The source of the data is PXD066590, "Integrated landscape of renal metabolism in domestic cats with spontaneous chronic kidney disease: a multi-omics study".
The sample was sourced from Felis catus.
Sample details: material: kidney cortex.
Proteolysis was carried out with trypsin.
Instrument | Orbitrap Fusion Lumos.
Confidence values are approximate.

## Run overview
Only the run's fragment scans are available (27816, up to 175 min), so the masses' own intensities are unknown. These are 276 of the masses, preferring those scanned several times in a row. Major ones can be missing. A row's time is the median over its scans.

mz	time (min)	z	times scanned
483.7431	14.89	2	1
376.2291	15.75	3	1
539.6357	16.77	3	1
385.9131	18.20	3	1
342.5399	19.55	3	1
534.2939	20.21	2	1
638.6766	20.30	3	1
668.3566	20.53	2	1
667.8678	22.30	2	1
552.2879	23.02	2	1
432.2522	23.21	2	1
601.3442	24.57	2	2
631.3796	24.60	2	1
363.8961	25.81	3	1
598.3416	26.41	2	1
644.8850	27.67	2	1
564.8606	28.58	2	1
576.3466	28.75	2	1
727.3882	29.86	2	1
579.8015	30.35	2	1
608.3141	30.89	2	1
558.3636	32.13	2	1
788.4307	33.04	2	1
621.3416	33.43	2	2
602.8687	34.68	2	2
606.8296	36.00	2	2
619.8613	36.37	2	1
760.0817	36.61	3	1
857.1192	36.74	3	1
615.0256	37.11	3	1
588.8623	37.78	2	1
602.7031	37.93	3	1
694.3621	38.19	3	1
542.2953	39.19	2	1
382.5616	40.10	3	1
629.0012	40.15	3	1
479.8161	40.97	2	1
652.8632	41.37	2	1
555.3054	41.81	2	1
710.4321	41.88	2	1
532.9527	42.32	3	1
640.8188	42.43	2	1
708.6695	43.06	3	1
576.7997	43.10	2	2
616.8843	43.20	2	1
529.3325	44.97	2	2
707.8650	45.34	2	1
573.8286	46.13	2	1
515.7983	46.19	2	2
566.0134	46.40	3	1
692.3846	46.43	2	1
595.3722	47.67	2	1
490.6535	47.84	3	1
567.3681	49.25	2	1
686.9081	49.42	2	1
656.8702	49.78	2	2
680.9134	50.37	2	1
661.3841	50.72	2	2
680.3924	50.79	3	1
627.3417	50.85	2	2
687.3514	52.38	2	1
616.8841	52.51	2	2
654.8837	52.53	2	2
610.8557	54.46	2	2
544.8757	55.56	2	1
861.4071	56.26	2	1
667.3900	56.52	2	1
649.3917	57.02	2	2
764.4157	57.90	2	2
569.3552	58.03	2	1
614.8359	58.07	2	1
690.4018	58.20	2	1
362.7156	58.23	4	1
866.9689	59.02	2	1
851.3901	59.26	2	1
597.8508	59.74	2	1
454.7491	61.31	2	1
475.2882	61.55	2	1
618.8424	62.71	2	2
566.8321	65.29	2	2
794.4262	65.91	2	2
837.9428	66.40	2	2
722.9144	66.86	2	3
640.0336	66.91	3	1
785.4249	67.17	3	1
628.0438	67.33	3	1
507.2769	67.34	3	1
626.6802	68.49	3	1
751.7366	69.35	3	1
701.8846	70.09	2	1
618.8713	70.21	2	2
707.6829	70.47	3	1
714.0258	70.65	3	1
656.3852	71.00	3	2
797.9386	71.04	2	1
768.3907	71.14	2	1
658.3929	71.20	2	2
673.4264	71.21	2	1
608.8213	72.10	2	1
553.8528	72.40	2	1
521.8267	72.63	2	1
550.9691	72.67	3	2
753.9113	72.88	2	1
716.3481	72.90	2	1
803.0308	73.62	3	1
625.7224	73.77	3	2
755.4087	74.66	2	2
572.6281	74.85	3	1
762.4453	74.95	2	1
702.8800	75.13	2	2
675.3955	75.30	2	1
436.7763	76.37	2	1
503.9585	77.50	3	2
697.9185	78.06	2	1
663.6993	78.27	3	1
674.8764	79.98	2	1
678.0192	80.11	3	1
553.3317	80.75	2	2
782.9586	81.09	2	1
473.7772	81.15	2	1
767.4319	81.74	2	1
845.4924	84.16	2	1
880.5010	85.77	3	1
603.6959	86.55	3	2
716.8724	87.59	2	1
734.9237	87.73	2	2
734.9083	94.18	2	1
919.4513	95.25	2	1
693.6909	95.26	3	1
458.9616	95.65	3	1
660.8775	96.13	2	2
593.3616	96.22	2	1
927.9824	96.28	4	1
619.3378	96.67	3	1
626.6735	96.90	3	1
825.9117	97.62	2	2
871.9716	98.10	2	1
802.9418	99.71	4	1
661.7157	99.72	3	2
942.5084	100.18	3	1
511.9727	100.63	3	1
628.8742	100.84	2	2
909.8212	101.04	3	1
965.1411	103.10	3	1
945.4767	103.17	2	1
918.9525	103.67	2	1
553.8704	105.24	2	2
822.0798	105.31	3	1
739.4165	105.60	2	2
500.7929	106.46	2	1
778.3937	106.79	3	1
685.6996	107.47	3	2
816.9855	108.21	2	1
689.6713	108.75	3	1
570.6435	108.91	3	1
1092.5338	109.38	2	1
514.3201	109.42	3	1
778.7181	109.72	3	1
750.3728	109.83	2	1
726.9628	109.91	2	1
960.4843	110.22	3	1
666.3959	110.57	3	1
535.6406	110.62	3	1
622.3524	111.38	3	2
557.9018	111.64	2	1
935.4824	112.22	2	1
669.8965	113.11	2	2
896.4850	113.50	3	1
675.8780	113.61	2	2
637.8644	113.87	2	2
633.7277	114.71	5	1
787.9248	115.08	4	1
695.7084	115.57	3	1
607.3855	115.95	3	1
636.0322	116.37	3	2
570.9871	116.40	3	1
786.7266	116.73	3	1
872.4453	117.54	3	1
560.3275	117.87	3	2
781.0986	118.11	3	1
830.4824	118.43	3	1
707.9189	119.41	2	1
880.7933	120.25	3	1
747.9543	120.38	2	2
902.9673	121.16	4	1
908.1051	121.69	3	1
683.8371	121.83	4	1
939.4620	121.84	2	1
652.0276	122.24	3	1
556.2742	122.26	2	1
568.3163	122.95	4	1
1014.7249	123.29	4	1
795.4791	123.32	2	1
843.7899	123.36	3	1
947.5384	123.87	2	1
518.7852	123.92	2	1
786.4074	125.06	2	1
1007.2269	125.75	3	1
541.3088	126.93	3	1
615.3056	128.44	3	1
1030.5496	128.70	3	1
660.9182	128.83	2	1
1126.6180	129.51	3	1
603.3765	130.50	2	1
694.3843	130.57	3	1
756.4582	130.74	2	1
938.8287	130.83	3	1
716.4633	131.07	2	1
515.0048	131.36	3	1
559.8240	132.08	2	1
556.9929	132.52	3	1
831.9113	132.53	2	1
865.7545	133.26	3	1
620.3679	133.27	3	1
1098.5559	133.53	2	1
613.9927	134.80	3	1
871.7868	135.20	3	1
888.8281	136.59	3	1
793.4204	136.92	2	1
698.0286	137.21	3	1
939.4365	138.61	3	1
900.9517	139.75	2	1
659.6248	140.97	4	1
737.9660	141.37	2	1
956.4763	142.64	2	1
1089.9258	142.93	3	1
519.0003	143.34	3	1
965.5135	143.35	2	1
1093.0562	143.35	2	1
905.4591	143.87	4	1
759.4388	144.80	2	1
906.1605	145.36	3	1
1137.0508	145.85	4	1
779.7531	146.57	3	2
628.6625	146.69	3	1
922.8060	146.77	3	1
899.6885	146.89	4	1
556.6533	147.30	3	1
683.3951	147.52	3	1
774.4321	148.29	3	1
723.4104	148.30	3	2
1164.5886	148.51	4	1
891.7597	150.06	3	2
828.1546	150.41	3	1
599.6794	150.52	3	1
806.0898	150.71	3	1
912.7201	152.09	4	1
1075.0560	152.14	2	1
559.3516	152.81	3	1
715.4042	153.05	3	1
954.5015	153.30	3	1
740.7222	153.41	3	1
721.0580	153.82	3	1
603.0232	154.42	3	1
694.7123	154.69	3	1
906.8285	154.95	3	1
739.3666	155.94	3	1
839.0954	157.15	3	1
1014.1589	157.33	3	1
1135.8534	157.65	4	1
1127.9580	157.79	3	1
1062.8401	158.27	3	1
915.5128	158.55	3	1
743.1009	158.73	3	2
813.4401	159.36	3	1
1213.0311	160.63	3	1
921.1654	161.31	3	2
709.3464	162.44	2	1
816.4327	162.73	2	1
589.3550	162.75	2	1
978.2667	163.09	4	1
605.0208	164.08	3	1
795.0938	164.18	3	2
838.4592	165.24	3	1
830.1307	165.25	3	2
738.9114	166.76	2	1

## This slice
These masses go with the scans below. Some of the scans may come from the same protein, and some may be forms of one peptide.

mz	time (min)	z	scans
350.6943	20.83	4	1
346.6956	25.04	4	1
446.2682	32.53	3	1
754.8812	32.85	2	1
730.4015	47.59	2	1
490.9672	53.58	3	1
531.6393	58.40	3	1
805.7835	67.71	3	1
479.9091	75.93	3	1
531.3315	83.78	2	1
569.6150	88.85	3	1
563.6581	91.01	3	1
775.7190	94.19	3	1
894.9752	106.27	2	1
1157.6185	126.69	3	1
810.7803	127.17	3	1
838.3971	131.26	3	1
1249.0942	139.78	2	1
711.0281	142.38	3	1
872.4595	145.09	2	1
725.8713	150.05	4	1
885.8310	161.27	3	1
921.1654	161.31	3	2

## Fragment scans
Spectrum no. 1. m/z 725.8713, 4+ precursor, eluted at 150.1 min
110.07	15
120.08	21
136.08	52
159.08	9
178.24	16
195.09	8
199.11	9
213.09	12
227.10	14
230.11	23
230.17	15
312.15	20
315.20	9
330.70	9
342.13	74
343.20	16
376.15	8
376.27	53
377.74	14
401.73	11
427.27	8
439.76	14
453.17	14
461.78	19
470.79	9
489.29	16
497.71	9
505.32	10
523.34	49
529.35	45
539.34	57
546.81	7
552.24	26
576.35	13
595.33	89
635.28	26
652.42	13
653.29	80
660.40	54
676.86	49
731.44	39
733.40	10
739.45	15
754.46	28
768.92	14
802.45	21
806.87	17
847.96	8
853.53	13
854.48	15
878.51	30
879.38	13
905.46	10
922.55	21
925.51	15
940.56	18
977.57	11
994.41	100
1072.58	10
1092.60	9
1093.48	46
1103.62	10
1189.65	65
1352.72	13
Rank 1: HGEEVTPEDVLSAAIYPDVFAHFK(tmt)
Conf.: 99%
Other possibilities: none in contention
Protein: pyruvate carboxylase (PC, A0ABI8ASF2)
Annotation:
y_1	376.27
y_2	523.34
y_3	660.40
y_3^2	330.70
y_4	731.44
y_5	878.51
y_5^2	439.76
y_6	977.57
y_6^2	489.29
y_7	1092.60
y_7^2	546.81
y_8	1189.65
y_8^2	595.33
y_9	1352.72
y_9^2	676.86
y_10^2	733.40
y_11^2	768.92
y_13^2	847.96
b_2	195.09
b_4	453.17
b_5	552.24
b_6	653.29
b_8	879.38
b_9	994.41
b_9^2	497.71
b_10	1093.48
b_6-H2O	635.28
int SA	159.08
int TP	199.11
int PD	213.09
int PE	227.10
int SAA	230.11
int PDV	312.15
int PED	342.13
int LSAA	343.20
int YPD	376.15
immonium H	110.07
immonium F	120.08
immonium Y	136.08
tag ion	230.17

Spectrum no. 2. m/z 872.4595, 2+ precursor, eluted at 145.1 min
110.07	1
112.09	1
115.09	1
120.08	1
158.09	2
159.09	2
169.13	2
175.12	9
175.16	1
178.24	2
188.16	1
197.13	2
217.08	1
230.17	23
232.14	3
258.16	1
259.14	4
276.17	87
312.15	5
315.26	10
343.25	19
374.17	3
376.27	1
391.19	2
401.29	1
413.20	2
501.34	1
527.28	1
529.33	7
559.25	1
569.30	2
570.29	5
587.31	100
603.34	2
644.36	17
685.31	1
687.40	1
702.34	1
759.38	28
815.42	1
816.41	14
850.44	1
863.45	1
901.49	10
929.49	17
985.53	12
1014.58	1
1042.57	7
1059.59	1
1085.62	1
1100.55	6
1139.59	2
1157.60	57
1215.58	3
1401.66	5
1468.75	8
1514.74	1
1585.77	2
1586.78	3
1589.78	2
Rank 1: (tmt)-LWDDGIIDPVDTR
Conf.: 99%
Other possibilities: none in contention
Protein: methylcrotonoyl-CoA carboxylase (MCCC2, A0ABI8ABF5)
Annotation:
y_1	175.12
y_2	276.17
y_3	391.19
y_5	587.31
y_6	702.34
y_7	815.42
y_9	985.53
y_10	1100.55
y_11	1215.58
y_12	1401.66
b_1	343.25
b_2	529.33
b_3	644.36
b_4	759.38
b_5	816.41
b_6	929.49
b_7	1042.57
b_8	1157.60
b_11	1468.75
y_1-NH3	158.09
y_2-H2O	258.16
y_2-NH3	259.14
y_3-NH3	374.17
y_5-H2O	569.30
y_5-NH3	570.29
y_6-NH3	685.31
b_8-H2O	1139.59
a_1	315.26
a_2	501.34
a_6	901.49
a_7	1014.58
precursor-H2O^2	863.45
int PV-CO	169.13
int PV	197.13
int DT	217.08
int DPV	312.15
int PVDT	413.20
immonium R-NH3	112.09
immonium W	159.09
tag ion	230.17

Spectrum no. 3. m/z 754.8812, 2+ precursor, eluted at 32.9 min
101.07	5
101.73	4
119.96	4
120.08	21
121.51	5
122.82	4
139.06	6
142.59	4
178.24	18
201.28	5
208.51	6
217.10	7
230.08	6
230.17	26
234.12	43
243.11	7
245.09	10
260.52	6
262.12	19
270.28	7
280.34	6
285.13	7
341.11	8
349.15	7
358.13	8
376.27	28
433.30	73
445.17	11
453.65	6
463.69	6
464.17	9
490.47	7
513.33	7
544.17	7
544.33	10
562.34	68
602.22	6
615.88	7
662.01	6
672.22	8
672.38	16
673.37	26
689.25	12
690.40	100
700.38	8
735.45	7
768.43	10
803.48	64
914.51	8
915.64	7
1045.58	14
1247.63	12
Rank 1: no confident match

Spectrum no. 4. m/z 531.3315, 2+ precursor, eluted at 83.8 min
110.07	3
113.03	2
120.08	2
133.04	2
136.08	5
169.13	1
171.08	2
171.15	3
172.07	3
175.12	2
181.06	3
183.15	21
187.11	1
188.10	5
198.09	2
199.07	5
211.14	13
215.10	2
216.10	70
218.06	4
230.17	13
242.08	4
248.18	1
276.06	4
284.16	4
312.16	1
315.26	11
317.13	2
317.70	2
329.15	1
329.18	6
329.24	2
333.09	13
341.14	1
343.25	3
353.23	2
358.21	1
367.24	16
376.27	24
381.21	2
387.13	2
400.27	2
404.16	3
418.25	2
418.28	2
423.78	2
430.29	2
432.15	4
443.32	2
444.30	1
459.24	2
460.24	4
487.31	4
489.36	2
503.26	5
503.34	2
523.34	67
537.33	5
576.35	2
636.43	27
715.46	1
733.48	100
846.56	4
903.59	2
Rank 1: TNLPIFK(tmt)
Conf.: 98%
Other possibilities: none in contention
Protein: PX domain-containing protein (SNX12, A0ABI7WV40)
Annotation:
y_1	376.27
y_2	523.34
y_3	636.43
y_4	733.48
y_4^2	367.24
y_5	846.56
y_5^2	423.78
b_2	216.10
b_3	329.18
y_4-H2O	715.46
b_2-H2O	198.09
b_2-NH3	199.07
b_3-NH3	312.16
a_2	188.10
int LP-CO	183.15
int LP	211.14
int PIF	358.21
immonium F	120.08
tag ion	230.17

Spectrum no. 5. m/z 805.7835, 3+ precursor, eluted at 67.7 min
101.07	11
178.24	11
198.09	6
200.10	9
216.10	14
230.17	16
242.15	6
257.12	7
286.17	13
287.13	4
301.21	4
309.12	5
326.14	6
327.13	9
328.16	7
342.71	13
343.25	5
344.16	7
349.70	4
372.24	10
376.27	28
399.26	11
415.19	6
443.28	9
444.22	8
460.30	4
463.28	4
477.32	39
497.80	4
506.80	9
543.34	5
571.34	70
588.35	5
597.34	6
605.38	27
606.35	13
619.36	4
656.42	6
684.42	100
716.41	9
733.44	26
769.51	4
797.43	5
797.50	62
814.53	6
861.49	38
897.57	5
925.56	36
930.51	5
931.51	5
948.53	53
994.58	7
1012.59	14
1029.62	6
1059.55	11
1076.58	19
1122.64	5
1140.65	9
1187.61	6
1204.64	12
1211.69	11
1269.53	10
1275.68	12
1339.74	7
Rank 1: (tmt)-AAAQLLQSQAQQSGAQQTK(tmt)
Conf.: 99%
Other possibilities: none in contention
Protein: Septin 11 (SEPTIN11, A0ABI8A0Q8)
Annotation:
y_1	376.27
y_2	477.32
y_3	605.38
y_4	733.44
y_6	861.49
y_7	948.53
y_8	1076.58
y_9	1204.64
y_10	1275.68
b_1	301.21
b_2	372.24
b_3	443.28
b_4	571.34
b_5	684.42
b_6	797.50
b_7	925.56
b_8	1012.59
b_9	1140.65
b_10	1211.69
b_11	1339.74
y_3-NH3	588.35
y_4-NH3	716.41
y_7-H2O	930.51
y_7-NH3	931.51
y_8-NH3	1059.55
y_9-NH3	1187.61
b_8-H2O	994.58
b_9-H2O	1122.64
a_4	543.34
a_5	656.42
a_6	769.51
a_7	897.57
int QS-H2O	198.09
int AQ	200.10
int QS	216.10
int QL	242.15
int QQ	257.12
int SQA	287.13
int QSQ-H2O	326.14
int QAQ	328.16
int QSQ	344.16
int QSQA	415.19
immonium Q	101.07
tag ion	230.17

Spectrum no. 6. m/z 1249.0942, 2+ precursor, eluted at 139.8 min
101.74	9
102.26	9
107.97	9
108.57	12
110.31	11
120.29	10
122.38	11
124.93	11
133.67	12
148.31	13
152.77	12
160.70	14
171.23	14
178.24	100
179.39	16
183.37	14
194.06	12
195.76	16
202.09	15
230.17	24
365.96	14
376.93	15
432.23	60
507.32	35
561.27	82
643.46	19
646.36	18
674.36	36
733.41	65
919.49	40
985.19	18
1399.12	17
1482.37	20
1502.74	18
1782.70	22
Rank 1: (tmt)-SDELPNQMSMTDWPEMK(tmt)
Conf.: 90%
Other possibilities: none in contention
Protein: Alpha-methylacyl-CoA racemase (SLC45A2, A0ABI7Y157)
Annotation:
y_2	507.32
y_4	733.41
y_5	919.49
b_2	432.23
b_3	561.27
b_4	674.36
a_4	646.36
tag ion	230.17

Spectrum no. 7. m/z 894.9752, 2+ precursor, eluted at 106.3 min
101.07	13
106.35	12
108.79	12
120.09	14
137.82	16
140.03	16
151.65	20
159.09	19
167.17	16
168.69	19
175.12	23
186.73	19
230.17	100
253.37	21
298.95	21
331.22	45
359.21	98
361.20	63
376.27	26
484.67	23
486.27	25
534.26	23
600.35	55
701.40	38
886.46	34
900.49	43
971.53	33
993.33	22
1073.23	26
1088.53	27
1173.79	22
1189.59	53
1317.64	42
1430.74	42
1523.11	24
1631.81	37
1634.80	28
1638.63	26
Rank 1: (tmt)-ELQTAQAQLSEWR
Conf.: 99%
Other possibilities: none in contention
Protein: Myosin heavy chain 14 (MYH14, A0ABI8A7B1)
Annotation:
y_1	175.12
y_2	361.20
y_9	1088.53
y_10	1189.59
y_11	1317.64
y_12	1430.74
b_1	359.21
b_3	600.35
b_4	701.40
b_6	900.49
b_7	971.53
a_1	331.22
precursor-NH3^2	886.46
immonium Q	101.07
immonium W	159.09
tag ion	230.17

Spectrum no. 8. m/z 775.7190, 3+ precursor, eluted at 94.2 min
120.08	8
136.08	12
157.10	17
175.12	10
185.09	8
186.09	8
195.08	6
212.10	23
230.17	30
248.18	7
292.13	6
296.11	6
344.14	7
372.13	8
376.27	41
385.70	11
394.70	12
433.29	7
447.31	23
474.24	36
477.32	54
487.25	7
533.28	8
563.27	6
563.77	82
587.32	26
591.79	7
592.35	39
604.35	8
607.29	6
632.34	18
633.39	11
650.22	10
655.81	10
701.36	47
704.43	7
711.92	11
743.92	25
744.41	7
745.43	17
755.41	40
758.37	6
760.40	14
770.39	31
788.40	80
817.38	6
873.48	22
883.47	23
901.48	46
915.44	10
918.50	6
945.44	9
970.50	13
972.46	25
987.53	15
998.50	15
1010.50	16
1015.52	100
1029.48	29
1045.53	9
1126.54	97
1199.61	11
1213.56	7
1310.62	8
Rank 1: (tmt)-EDLNSLNPSPGGC(cam)YDTK(tmt)
Conf.: 99%
Other possibilities: none in contention
Protein: Phospholipase B-like (PLBD1, A0ABI7ZFE1)
Annotation:
y_1	376.27
y_2	477.32
y_3	592.35
y_4	755.41
y_5	915.44
y_6	972.46
y_7	1029.48
y_8	1126.54
y_8^2	563.77
y_9	1213.56
y_9^2	607.29
y_10	1310.62
y_10^2	655.81
b_2	474.24
b_3	587.32
b_4	701.36
b_5	788.40
b_6	901.48
b_7	1015.52
b_9	1199.61
b_5-H2O	770.39
b_6-H2O	883.47
b_7-NH3	998.50
a_5	760.40
a_6	873.48
a_7	987.53
int PS-CO	157.10
int PS	185.09
int NP	212.10
int PGGC(cam)	372.13
int PGGC(cam)YD	650.22
immonium Y	136.08
tag ion	230.17

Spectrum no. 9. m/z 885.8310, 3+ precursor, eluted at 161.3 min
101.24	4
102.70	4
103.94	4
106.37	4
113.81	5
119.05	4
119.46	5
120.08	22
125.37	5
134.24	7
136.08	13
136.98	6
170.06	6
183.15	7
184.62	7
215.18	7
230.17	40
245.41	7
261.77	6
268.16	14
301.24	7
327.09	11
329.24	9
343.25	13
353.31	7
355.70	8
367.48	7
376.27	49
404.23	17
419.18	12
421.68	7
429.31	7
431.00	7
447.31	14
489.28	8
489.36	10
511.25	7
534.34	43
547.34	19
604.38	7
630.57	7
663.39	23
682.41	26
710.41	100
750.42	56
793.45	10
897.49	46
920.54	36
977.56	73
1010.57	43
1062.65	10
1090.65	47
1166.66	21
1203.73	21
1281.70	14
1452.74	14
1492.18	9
Rank 1: (tmt)-IFGYPIGIIGNN(deam)GVLFSESAK(tmt)
Conf.: 85%
Other possibilities: none in contention
Protein: methylcrotonoyl-CoA carboxylase (MCCC2, A0ABI8ABF5)
Annotation:
y_1	376.27
y_2	447.31
y_3	534.34
y_4	663.39
y_5	750.42
y_6	897.49
y_7	1010.57
y_9	1166.66
y_10	1281.70
y_12	1452.74
b_1	343.25
b_3	547.34
b_4	710.41
b_6	920.54
b_7	977.56
b_8	1090.65
b_9	1203.73
a_4	682.41
a_8	1062.65
int PIG	268.16
immonium F	120.08
immonium Y	136.08
tag ion	230.17

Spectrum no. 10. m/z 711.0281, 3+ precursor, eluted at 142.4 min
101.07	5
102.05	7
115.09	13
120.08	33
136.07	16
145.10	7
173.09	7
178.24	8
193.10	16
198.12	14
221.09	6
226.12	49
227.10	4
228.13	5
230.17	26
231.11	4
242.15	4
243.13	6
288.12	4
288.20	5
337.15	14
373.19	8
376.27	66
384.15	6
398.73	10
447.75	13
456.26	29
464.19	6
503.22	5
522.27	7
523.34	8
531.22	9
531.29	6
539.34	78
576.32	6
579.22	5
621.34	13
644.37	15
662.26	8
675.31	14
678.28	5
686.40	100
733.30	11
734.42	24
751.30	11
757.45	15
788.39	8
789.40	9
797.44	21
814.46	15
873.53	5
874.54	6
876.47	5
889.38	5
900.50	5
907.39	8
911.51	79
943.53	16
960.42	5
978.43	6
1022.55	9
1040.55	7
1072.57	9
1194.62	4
Rank 1: no reliable match

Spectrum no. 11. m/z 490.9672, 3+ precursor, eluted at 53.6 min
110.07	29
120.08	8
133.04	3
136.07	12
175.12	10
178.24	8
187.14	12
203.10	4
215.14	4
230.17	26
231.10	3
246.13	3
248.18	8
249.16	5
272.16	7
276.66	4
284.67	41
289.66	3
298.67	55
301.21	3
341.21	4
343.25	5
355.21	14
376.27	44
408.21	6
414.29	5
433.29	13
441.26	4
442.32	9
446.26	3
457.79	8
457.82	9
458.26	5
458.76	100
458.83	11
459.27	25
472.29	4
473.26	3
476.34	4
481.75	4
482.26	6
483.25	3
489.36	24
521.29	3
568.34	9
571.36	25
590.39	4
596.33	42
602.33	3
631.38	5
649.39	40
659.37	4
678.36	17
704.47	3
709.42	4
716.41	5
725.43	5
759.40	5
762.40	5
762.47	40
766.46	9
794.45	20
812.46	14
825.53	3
Rank 1: (tmt)-AGTHILC(cam)IK(tmt)
Conf.: 99%
Other possibilities: none in contention
Protein: pyruvate carboxylase (PC, A0ABI8ASF2)
Annotation:
y_1	376.27
y_2	489.36
y_3	649.39
y_4	762.47
b_1	301.21
b_3	459.27
b_4	596.33
b_4^2	298.67
b_5	709.42
b_5^2	355.21
y_3-H2O	631.38
b_3-H2O	441.26
b_4-H2O^2	289.66
a_4	568.34
immonium H	110.07
immonium C(cam)	133.04
tag ion	230.17

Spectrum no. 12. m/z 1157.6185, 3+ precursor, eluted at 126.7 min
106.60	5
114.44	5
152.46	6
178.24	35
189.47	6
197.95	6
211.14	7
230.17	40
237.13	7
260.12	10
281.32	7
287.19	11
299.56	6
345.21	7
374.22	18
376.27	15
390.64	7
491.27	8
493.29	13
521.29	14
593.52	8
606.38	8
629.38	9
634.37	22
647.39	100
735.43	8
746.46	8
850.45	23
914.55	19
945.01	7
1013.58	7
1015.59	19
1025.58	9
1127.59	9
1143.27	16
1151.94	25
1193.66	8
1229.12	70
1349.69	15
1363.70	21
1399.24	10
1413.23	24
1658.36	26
Rank 1: (tmt)-GSFITDEEQSVSPRPAPLLSDTPAVPSSK(tmt)
Conf.: 90%
Other possibilities: none in contention
Protein: Alpha-methylacyl-CoA racemase (SLC45A2, A0ABI7Y157)
Annotation:
y_1	376.27
y_4	647.39
y_5	746.46
y_7	914.55
y_8	1015.59
b_1	287.19
b_2	374.22
b_3	521.29
b_4	634.37
b_5	735.43
b_6	850.45
b_19^2	1127.59
y_4-H2O	629.38
a_3	493.29
a_4	606.38
precursor-NH3^3	1151.94
int PL	211.14
tag ion	230.17

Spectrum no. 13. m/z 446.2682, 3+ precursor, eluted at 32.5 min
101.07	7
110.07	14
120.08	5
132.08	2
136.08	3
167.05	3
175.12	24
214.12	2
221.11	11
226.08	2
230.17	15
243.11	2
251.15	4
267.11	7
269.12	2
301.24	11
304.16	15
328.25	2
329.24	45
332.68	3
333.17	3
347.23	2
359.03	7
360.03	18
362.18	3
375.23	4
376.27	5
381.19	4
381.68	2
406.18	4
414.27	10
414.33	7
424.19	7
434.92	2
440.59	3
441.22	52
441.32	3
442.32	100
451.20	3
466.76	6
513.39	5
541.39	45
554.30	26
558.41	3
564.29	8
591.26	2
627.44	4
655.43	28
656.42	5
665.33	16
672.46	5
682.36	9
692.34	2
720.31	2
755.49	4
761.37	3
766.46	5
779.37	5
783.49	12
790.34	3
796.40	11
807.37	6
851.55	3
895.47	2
Rank 1: (tmt)-VLVNQLHER
Conf.: 99%
Other possibilities: none in contention
Protein: methylcrotonoyl-CoA carboxylase (MCCC2, A0ABI8ABF5)
Annotation:
y_1	175.12
y_2	304.16
y_3	441.22
y_3^2	221.11
y_4	554.30
y_5	682.36
y_6	796.40
y_7	895.47
b_1	329.24
b_2	442.32
b_3	541.39
b_4	655.43
b_5	783.49
y_3-NH3	424.19
y_5-NH3	665.33
y_5-H2O^2	332.68
y_5-NH3^2	333.17
y_6-NH3	779.37
b_5-NH3	766.46
a_1	301.24
a_2	414.33
a_3	513.39
a_4	627.44
a_5	755.49
precursor-NH3^3	440.59
int VN	214.12
int NQ	243.11
int LH	251.15
int HE	267.11
immonium Q	101.07
immonium H	110.07
tag ion	230.17

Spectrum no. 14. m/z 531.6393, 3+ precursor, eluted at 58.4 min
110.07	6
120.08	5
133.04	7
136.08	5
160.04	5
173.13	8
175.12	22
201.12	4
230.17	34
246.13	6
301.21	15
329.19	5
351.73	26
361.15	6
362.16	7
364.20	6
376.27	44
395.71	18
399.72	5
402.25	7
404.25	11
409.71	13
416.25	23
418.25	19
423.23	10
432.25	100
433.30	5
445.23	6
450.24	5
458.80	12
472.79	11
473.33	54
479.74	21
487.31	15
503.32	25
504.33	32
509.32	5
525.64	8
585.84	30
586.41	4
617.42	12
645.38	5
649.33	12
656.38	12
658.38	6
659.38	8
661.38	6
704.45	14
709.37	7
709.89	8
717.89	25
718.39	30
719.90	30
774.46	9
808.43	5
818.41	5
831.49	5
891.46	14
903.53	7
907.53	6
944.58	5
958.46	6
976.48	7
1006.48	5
Rank 1: (tmt)-K(tmt)DEIPEFTR
Conf.: 99%
Other possibilities: none in contention
Protein: NADPH--cytochrome P450 reductase (POR, A0ABI7WFQ3)
Annotation:
y_1	175.12
y_3	423.23
y_5	649.33
y_7	891.46
y_8	1006.48
b_2^2	351.73
b_3	831.49
b_3^2	416.25
b_4	944.58
b_4^2	472.79
b_6^2	585.84
b_7^2	659.38
b_8^2	709.89
precursor-H2O^3	525.64
immonium F	120.08
tag ion	230.17

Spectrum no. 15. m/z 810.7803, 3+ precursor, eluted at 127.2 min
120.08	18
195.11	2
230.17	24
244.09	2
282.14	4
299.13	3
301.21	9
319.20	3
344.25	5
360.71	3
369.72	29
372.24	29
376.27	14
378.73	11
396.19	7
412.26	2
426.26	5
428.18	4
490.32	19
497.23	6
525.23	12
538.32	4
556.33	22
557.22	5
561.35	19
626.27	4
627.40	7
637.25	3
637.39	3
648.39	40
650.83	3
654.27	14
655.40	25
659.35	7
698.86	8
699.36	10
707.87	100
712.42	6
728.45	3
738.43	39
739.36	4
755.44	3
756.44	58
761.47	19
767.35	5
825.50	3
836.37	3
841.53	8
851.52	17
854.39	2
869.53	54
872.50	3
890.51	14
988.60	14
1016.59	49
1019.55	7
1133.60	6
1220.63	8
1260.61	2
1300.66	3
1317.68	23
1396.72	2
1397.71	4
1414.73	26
Rank 1: (tmt)-AAPSVTLFPPSNEELSANK(tmt)
Conf.: 99%
Other possibilities: none in contention
Protein: a variant or close relative of Ig-like domain-containing protein (A0ABI7XR57)
Annotation:
y_1	376.27
y_2	490.32
y_3	561.35
y_4	648.39
y_5	761.47
y_6	890.51
y_7	1019.55
y_8	1133.60
y_9	1220.63
y_10	1317.68
y_10^2	659.35
y_11	1414.73
y_11^2	707.87
b_1	301.21
b_2	372.24
b_4	556.33
b_5	655.40
b_6	756.44
b_7	869.53
b_8	1016.59
y_6-H2O	872.50
y_10-NH3	1300.66
y_10-NH3^2	650.83
y_11-H2O	1396.72
y_11-NH3	1397.71
y_11-H2O^2	698.86
y_11-NH3^2	699.36
b_4-H2O	538.32
b_5-H2O	637.39
b_6-H2O	738.43
b_7-H2O	851.52
a_2	344.25
a_5	627.40
a_6	728.45
a_7	841.53
a_8	988.60
int PP	195.11
int NE	244.09
int PPS	282.14
int PSN	299.13
int PPSN	396.19
int PSNE	428.18
int PPSNE	525.23
int PSNEE	557.22
int PPSNEE	654.27
immonium F	120.08
tag ion	230.17

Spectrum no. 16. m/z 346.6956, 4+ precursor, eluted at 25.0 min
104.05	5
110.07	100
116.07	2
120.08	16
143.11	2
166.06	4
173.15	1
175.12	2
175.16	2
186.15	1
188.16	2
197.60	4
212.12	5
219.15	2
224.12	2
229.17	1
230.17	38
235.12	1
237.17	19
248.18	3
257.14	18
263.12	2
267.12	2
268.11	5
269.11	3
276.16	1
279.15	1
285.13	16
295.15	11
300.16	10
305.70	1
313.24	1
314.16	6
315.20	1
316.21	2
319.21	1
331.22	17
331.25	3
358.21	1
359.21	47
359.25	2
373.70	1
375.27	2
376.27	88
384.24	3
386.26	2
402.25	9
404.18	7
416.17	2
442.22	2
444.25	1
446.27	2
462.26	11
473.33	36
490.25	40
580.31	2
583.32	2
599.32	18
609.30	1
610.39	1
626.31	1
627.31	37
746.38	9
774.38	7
Rank 1: (tmt)-EMHFHPK(tmt)
Conf.: 99%
Other possibilities: none in contention
Protein: pyruvate carboxylase (PC, A0ABI8ASF2)
Annotation:
y_1	376.27
y_2	473.33
y_2^2	237.17
y_3	610.39
y_3^2	305.70
b_1	359.21
b_2	490.25
b_3	627.31
b_3^2	314.16
b_4	774.38
y_1-NH3	359.25
b_3-H2O	609.30
a_1	331.22
a_2	462.26
a_3	599.32
a_4	746.38
int HP	235.12
int HF-CO	257.14
int MH	269.11
int HF	285.13
int MHF	416.17
immonium M	104.05
immonium H	110.07
immonium F	120.08
tag ion	230.17

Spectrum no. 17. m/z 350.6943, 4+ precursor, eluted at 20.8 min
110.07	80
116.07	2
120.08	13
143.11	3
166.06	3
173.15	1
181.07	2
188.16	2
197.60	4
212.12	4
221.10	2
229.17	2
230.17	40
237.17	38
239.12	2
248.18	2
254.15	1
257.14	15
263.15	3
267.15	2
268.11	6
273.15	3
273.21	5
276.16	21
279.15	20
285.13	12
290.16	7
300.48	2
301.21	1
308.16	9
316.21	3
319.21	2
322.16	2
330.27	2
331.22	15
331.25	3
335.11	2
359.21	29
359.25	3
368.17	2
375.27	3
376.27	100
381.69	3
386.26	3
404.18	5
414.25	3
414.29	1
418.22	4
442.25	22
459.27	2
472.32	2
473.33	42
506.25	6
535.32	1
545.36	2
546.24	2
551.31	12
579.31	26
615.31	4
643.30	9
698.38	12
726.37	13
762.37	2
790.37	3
Against scan 16, this peptide measures about 15.99 Da heavier. The peaks in common include that scan's b_1, y_1, y_2 and y_2^2. Moved by the same mass, divided by the ion's charge: scan 16's b_2 to 506.25, b_3 to 643.30, b_3^2 to 322.16, b_4 to 790.37.
Rank 1: (tmt)-EM(ox)HFHPK(tmt)
Conf.: 99%
Other possibilities: none in contention
Protein: pyruvate carboxylase (PC, A0ABI8ASF2)
Annotation:
y_1	376.27
y_2	473.33
y_2^2	237.17
b_1	359.21
b_2	506.25
b_3	643.30
b_3^2	322.16
b_4	790.37
y_1-NH3	359.25
b_2-CH4SO	442.25
b_3-CH4SO	579.31
b_4-CH4SO	726.37
a_1	331.22
a_3	615.31
a_4	762.37
int HF-CO	257.14
int HF	285.13
immonium H	110.07
immonium F	120.08
tag ion	230.17

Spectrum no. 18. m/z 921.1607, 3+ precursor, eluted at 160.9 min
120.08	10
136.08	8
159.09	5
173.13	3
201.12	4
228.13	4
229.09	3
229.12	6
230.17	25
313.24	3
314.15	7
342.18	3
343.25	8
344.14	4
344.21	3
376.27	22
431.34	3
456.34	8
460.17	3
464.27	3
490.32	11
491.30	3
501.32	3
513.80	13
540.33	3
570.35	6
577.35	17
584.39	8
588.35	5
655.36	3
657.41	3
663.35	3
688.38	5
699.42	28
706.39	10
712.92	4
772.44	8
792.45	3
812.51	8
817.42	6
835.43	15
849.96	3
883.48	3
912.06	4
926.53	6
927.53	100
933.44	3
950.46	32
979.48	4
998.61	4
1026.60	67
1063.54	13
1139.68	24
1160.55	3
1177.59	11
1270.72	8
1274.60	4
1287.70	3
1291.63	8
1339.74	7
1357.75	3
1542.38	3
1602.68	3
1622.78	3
Rank 1: (tmt)-ILGADLDVIMSLNNLDEESNK(tmt)
Conf.: 99%
Other possibilities: none in contention
Protein: NADPH--cytochrome P450 reductase (POR, A0ABI7WFQ3)
Annotation:
y_1	376.27
y_2	490.32
y_3	577.35
y_4	706.39
y_5	835.43
y_6	950.46
y_7	1063.54
y_8	1177.59
y_9	1291.63
y_12	1622.78
b_1	343.25
b_2	456.34
b_4	584.39
b_5	699.42
b_6	812.51
b_7	927.53
b_8	1026.60
b_9	1139.68
b_10	1270.72
b_11	1357.75
y_4-H2O	688.38
y_5-H2O	817.42
y_6-NH3	933.44
y_8-NH3	1160.55
y_9-NH3	1274.60
b_11-H2O	1339.74
a_8	998.61
int SL-CO	173.13
int SL	201.12
int LN	228.13
int NN	229.09
int DL	229.12
int LNN	342.18
int DLD	344.14
tag ion	230.17

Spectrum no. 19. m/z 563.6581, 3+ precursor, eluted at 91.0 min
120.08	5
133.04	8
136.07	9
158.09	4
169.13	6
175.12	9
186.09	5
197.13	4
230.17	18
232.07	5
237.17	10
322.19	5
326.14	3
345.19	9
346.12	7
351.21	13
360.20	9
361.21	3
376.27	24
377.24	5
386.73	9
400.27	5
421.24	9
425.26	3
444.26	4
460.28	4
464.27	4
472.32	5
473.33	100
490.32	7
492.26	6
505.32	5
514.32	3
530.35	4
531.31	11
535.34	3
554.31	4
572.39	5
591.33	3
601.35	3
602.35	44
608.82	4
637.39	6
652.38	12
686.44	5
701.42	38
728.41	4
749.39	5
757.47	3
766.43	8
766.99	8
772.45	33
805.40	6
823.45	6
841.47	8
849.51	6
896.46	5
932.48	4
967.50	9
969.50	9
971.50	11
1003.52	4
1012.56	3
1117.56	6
Rank 1: (tmt)-MVAAVAC(cam)ANVPK(tmt)
Conf.: 99%
Other possibilities: none in contention
Protein: methylcrotonoyl-CoA carboxylase (MCCC2, A0ABI8ABF5)
Annotation:
y_1	376.27
y_2	473.33
y_2^2	237.17
y_3	572.39
y_4	686.44
y_5	757.47
b_1	361.21
b_2	460.28
b_3	531.31
b_4	602.35
b_5	701.42
b_6	772.45
b_7	932.48
b_8	1003.52
b_9	1117.56
int AN-CO	158.09
int VP-CO	169.13
int AN	186.09
int VP	197.13
int AC(cam)	232.07
int C(cam)AN	346.12
immonium C(cam)	133.04
tag ion	230.17

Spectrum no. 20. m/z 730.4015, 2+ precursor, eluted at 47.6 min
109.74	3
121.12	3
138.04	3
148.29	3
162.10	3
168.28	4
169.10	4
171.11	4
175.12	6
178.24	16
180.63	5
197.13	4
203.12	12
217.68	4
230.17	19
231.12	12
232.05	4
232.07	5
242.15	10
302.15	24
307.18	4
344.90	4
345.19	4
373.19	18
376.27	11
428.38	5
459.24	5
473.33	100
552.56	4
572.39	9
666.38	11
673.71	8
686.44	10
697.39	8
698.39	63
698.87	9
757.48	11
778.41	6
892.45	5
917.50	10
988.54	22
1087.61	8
Against scan 19, this peptide measures about 229.16 Da lighter. Recurring here: scan 19's y_1, y_2, y_3, y_4 and y_5. Shifted by that mass: that scan's b_2 to 231.12, b_3 to 302.15, b_4 to 373.19.
Rank 1: MVAAVAC(cam)ANVPK(tmt)
Conf.: 99%
Other possibilities: none in contention
Protein: methylcrotonoyl-CoA carboxylase (MCCC2, A0ABI8ABF5)
Annotation:
y_1	376.27
y_2	473.33
y_3	572.39
y_4	686.44
y_5	757.48
y_6	917.50
y_7	988.54
y_8	1087.61
b_2	231.12
b_3	302.15
b_4	373.19
a_2	203.12
a_4	345.19
int VA	171.11
int VP	197.13
int AC(cam)	232.07
int VAA	242.15
tag ion	230.17

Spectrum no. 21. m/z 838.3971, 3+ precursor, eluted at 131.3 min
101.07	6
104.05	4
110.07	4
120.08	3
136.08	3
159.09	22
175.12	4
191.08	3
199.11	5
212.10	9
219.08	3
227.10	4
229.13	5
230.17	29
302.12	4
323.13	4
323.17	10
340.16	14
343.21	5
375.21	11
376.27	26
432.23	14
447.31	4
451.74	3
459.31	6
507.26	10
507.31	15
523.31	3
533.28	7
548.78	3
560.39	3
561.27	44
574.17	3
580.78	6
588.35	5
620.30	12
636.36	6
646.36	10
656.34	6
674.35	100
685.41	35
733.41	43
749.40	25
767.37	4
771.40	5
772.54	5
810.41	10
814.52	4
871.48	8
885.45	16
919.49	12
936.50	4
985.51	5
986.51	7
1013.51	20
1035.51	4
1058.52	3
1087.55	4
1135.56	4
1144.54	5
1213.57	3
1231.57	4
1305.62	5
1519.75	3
Relative to scan 6, the neutral mass is about 16.00 Da heavier. Shared peaks include that scan's b_2, b_3, b_4, y_2, y_4 and y_5.
Rank 1: (tmt)-SDELPNQMSM(ox)TDWPEMK(tmt)
Conf.: 98%
Other possibilities: none in contention
Protein: Alpha-methylacyl-CoA racemase (SLC45A2, A0ABI7Y157)
Annotation:
y_1	376.27
y_2	507.31
y_3	636.36
y_4	733.41
y_5	919.49
y_7	1135.56
b_2	432.23
b_3	561.27
b_4	674.35
b_5	771.40
b_6	885.45
b_7	1013.51
b_8	1144.54
b_9	1231.57
y_5-NH3^2	451.74
y_9-CH4SO	1305.62
b_4-H2O	656.34
b_9-H2O	1213.57
a_3	533.28
a_4	646.36
a_7	985.51
int MS-CO	191.08
int PE-CO	199.11
int PN	212.10
int MS	219.08
int PE	227.10
int PNQ	340.16
immonium Q	101.07
immonium M	104.05
immonium W	159.09
tag ion	230.17
a_7 isotope	986.51

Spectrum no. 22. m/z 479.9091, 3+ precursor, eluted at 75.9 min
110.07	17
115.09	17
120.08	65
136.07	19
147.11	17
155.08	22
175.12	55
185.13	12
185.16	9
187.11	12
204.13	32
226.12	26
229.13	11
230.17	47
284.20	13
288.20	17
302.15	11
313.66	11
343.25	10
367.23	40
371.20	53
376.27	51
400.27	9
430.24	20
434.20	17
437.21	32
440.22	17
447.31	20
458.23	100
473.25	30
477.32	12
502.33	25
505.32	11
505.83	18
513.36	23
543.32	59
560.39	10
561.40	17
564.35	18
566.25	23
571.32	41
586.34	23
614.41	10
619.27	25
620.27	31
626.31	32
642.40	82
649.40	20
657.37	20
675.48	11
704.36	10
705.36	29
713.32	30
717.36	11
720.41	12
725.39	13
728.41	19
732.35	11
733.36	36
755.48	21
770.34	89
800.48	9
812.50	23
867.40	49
Rank 1: RVDSIPGFEFDR
Conf.: 99%
Other possibilities: none in contention
Protein: Peptidase M1 leukotriene A4 hydrolase/aminopeptidase C-terminal domain-containing protein (RNPEP, A0ABI7YND1)
Annotation:
y_1	175.12
y_3	437.21
y_4	566.25
y_5	713.32
y_6	770.34
y_7	867.40
y_7^2	434.20
b_3	371.20
b_4	458.23
b_5	571.32
b_7	725.39
b_2-NH3^2	120.08
b_4-H2O	440.22
a_4	430.24
a_5	543.32
int PGF	302.15

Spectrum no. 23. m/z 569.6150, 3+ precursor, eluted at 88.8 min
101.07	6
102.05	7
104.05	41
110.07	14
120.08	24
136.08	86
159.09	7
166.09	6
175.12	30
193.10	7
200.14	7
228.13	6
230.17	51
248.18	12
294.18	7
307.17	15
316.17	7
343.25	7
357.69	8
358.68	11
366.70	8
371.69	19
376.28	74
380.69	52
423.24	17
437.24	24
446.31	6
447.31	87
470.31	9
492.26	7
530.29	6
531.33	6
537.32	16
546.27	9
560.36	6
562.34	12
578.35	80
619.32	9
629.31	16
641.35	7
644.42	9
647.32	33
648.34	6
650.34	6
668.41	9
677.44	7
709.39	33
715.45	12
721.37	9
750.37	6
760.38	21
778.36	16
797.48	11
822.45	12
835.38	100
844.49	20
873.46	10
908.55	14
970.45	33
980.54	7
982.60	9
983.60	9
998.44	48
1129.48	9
Rank 1: (tmt)-DNSTMGYMMAK(tmt)
Conf.: 99%
Other possibilities: none in contention
Protein: Histidine kinase/HSP90-like ATPase domain-containing protein (HSP90AB1, A0ABI7XV76)
Annotation:
y_1	376.28
y_2	447.31
y_3	578.35
y_4	709.39
b_3	546.27
b_4	647.32
b_5	778.36
b_6	835.38
b_7	998.44
b_8	1129.48
b_4-H2O	629.31
a_4	619.32
a_5	750.37
a_7	970.45
immonium M	104.05
immonium Y	136.08
tag ion	230.17

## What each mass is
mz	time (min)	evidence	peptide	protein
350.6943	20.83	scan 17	(tmt)-EM(ox)HFHPK(tmt)	pyruvate carboxylase (A0ABI8ASF2)
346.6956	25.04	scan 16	(tmt)-EMHFHPK(tmt)	pyruvate carboxylase (A0ABI8ASF2)
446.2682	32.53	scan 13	(tmt)-VLVNQLHER	MCCC2
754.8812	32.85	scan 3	unassigned	-
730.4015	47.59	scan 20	MVAAVAC(cam)ANVPK(tmt)	MCCC2
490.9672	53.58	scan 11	(tmt)-AGTHILC(cam)IK(tmt)	pyruvate carboxylase (A0ABI8ASF2)
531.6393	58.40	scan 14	(tmt)-K(tmt)DEIPEFTR	POR
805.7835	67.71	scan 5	(tmt)-AAAQLLQSQAQQSGAQQTK(tmt)	SEPTIN11
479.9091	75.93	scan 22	RVDSIPGFEFDR	RNPEP
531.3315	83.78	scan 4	TNLPIFK(tmt)	SNX12
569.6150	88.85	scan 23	(tmt)-DNSTMGYMMAK(tmt)	HSP90AB1
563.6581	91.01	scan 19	(tmt)-MVAAVAC(cam)ANVPK(tmt)	MCCC2
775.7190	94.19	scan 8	(tmt)-EDLNSLNPSPGGC(cam)YDTK(tmt)	PLBD1
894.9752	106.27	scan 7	(tmt)-ELQTAQAQLSEWR	MYH14
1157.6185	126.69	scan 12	(tmt)-GSFITDEEQSVSPRPAPLLSDTPAVPSSK(tmt)	SLC45A2
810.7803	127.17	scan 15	(tmt)-AAPSVTLFPPSNEELSANK(tmt)	a variant or close relative of Ig-like domain-containing protein (A0ABI7XR57)
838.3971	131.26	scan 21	(tmt)-SDELPNQMSM(ox)TDWPEMK(tmt)	SLC45A2
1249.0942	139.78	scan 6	(tmt)-SDELPNQMSMTDWPEMK(tmt)	SLC45A2
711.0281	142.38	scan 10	unassigned	-
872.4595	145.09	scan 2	(tmt)-LWDDGIIDPVDTR	MCCC2
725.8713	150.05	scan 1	HGEEVTPEDVLSAAIYPDVFAHFK(tmt)	pyruvate carboxylase (A0ABI8ASF2)
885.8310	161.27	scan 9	(tmt)-IFGYPIGIIGNN(deam)GVLFSESAK(tmt)	MCCC2
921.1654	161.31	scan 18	(tmt)-ILGADLDVIMSLNNLDEESNK(tmt)	POR

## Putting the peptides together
- Scans 1, 11, 16 and 17: 3 peptides of pyruvate carboxylase (PC, A0ABI8ASF2). These scans cover residues 798-806, 1063-1086 and 1162-1168 of its 1243 residues.
- Scans 2, 9, 13, 19 and 20: 4 peptides of methylcrotonoyl-CoA carboxylase (MCCC2, A0ABI8ABF5). These scans cover residues 51-59, 404-424, 467-478 and 568-580 of its 605 residues.
- Scans 6, 12 and 21: 2 peptides of Alpha-methylacyl-CoA racemase (SLC45A2, A0ABI7Y157). These scans cover residues 252-268 and 313-341 of its 362 residues.
- Scans 14 and 18: 2 peptides of NADPH--cytochrome P450 reductase (POR, A0ABI7WFQ3). These scans cover residues 115-123 and 404-424 of its 745 residues.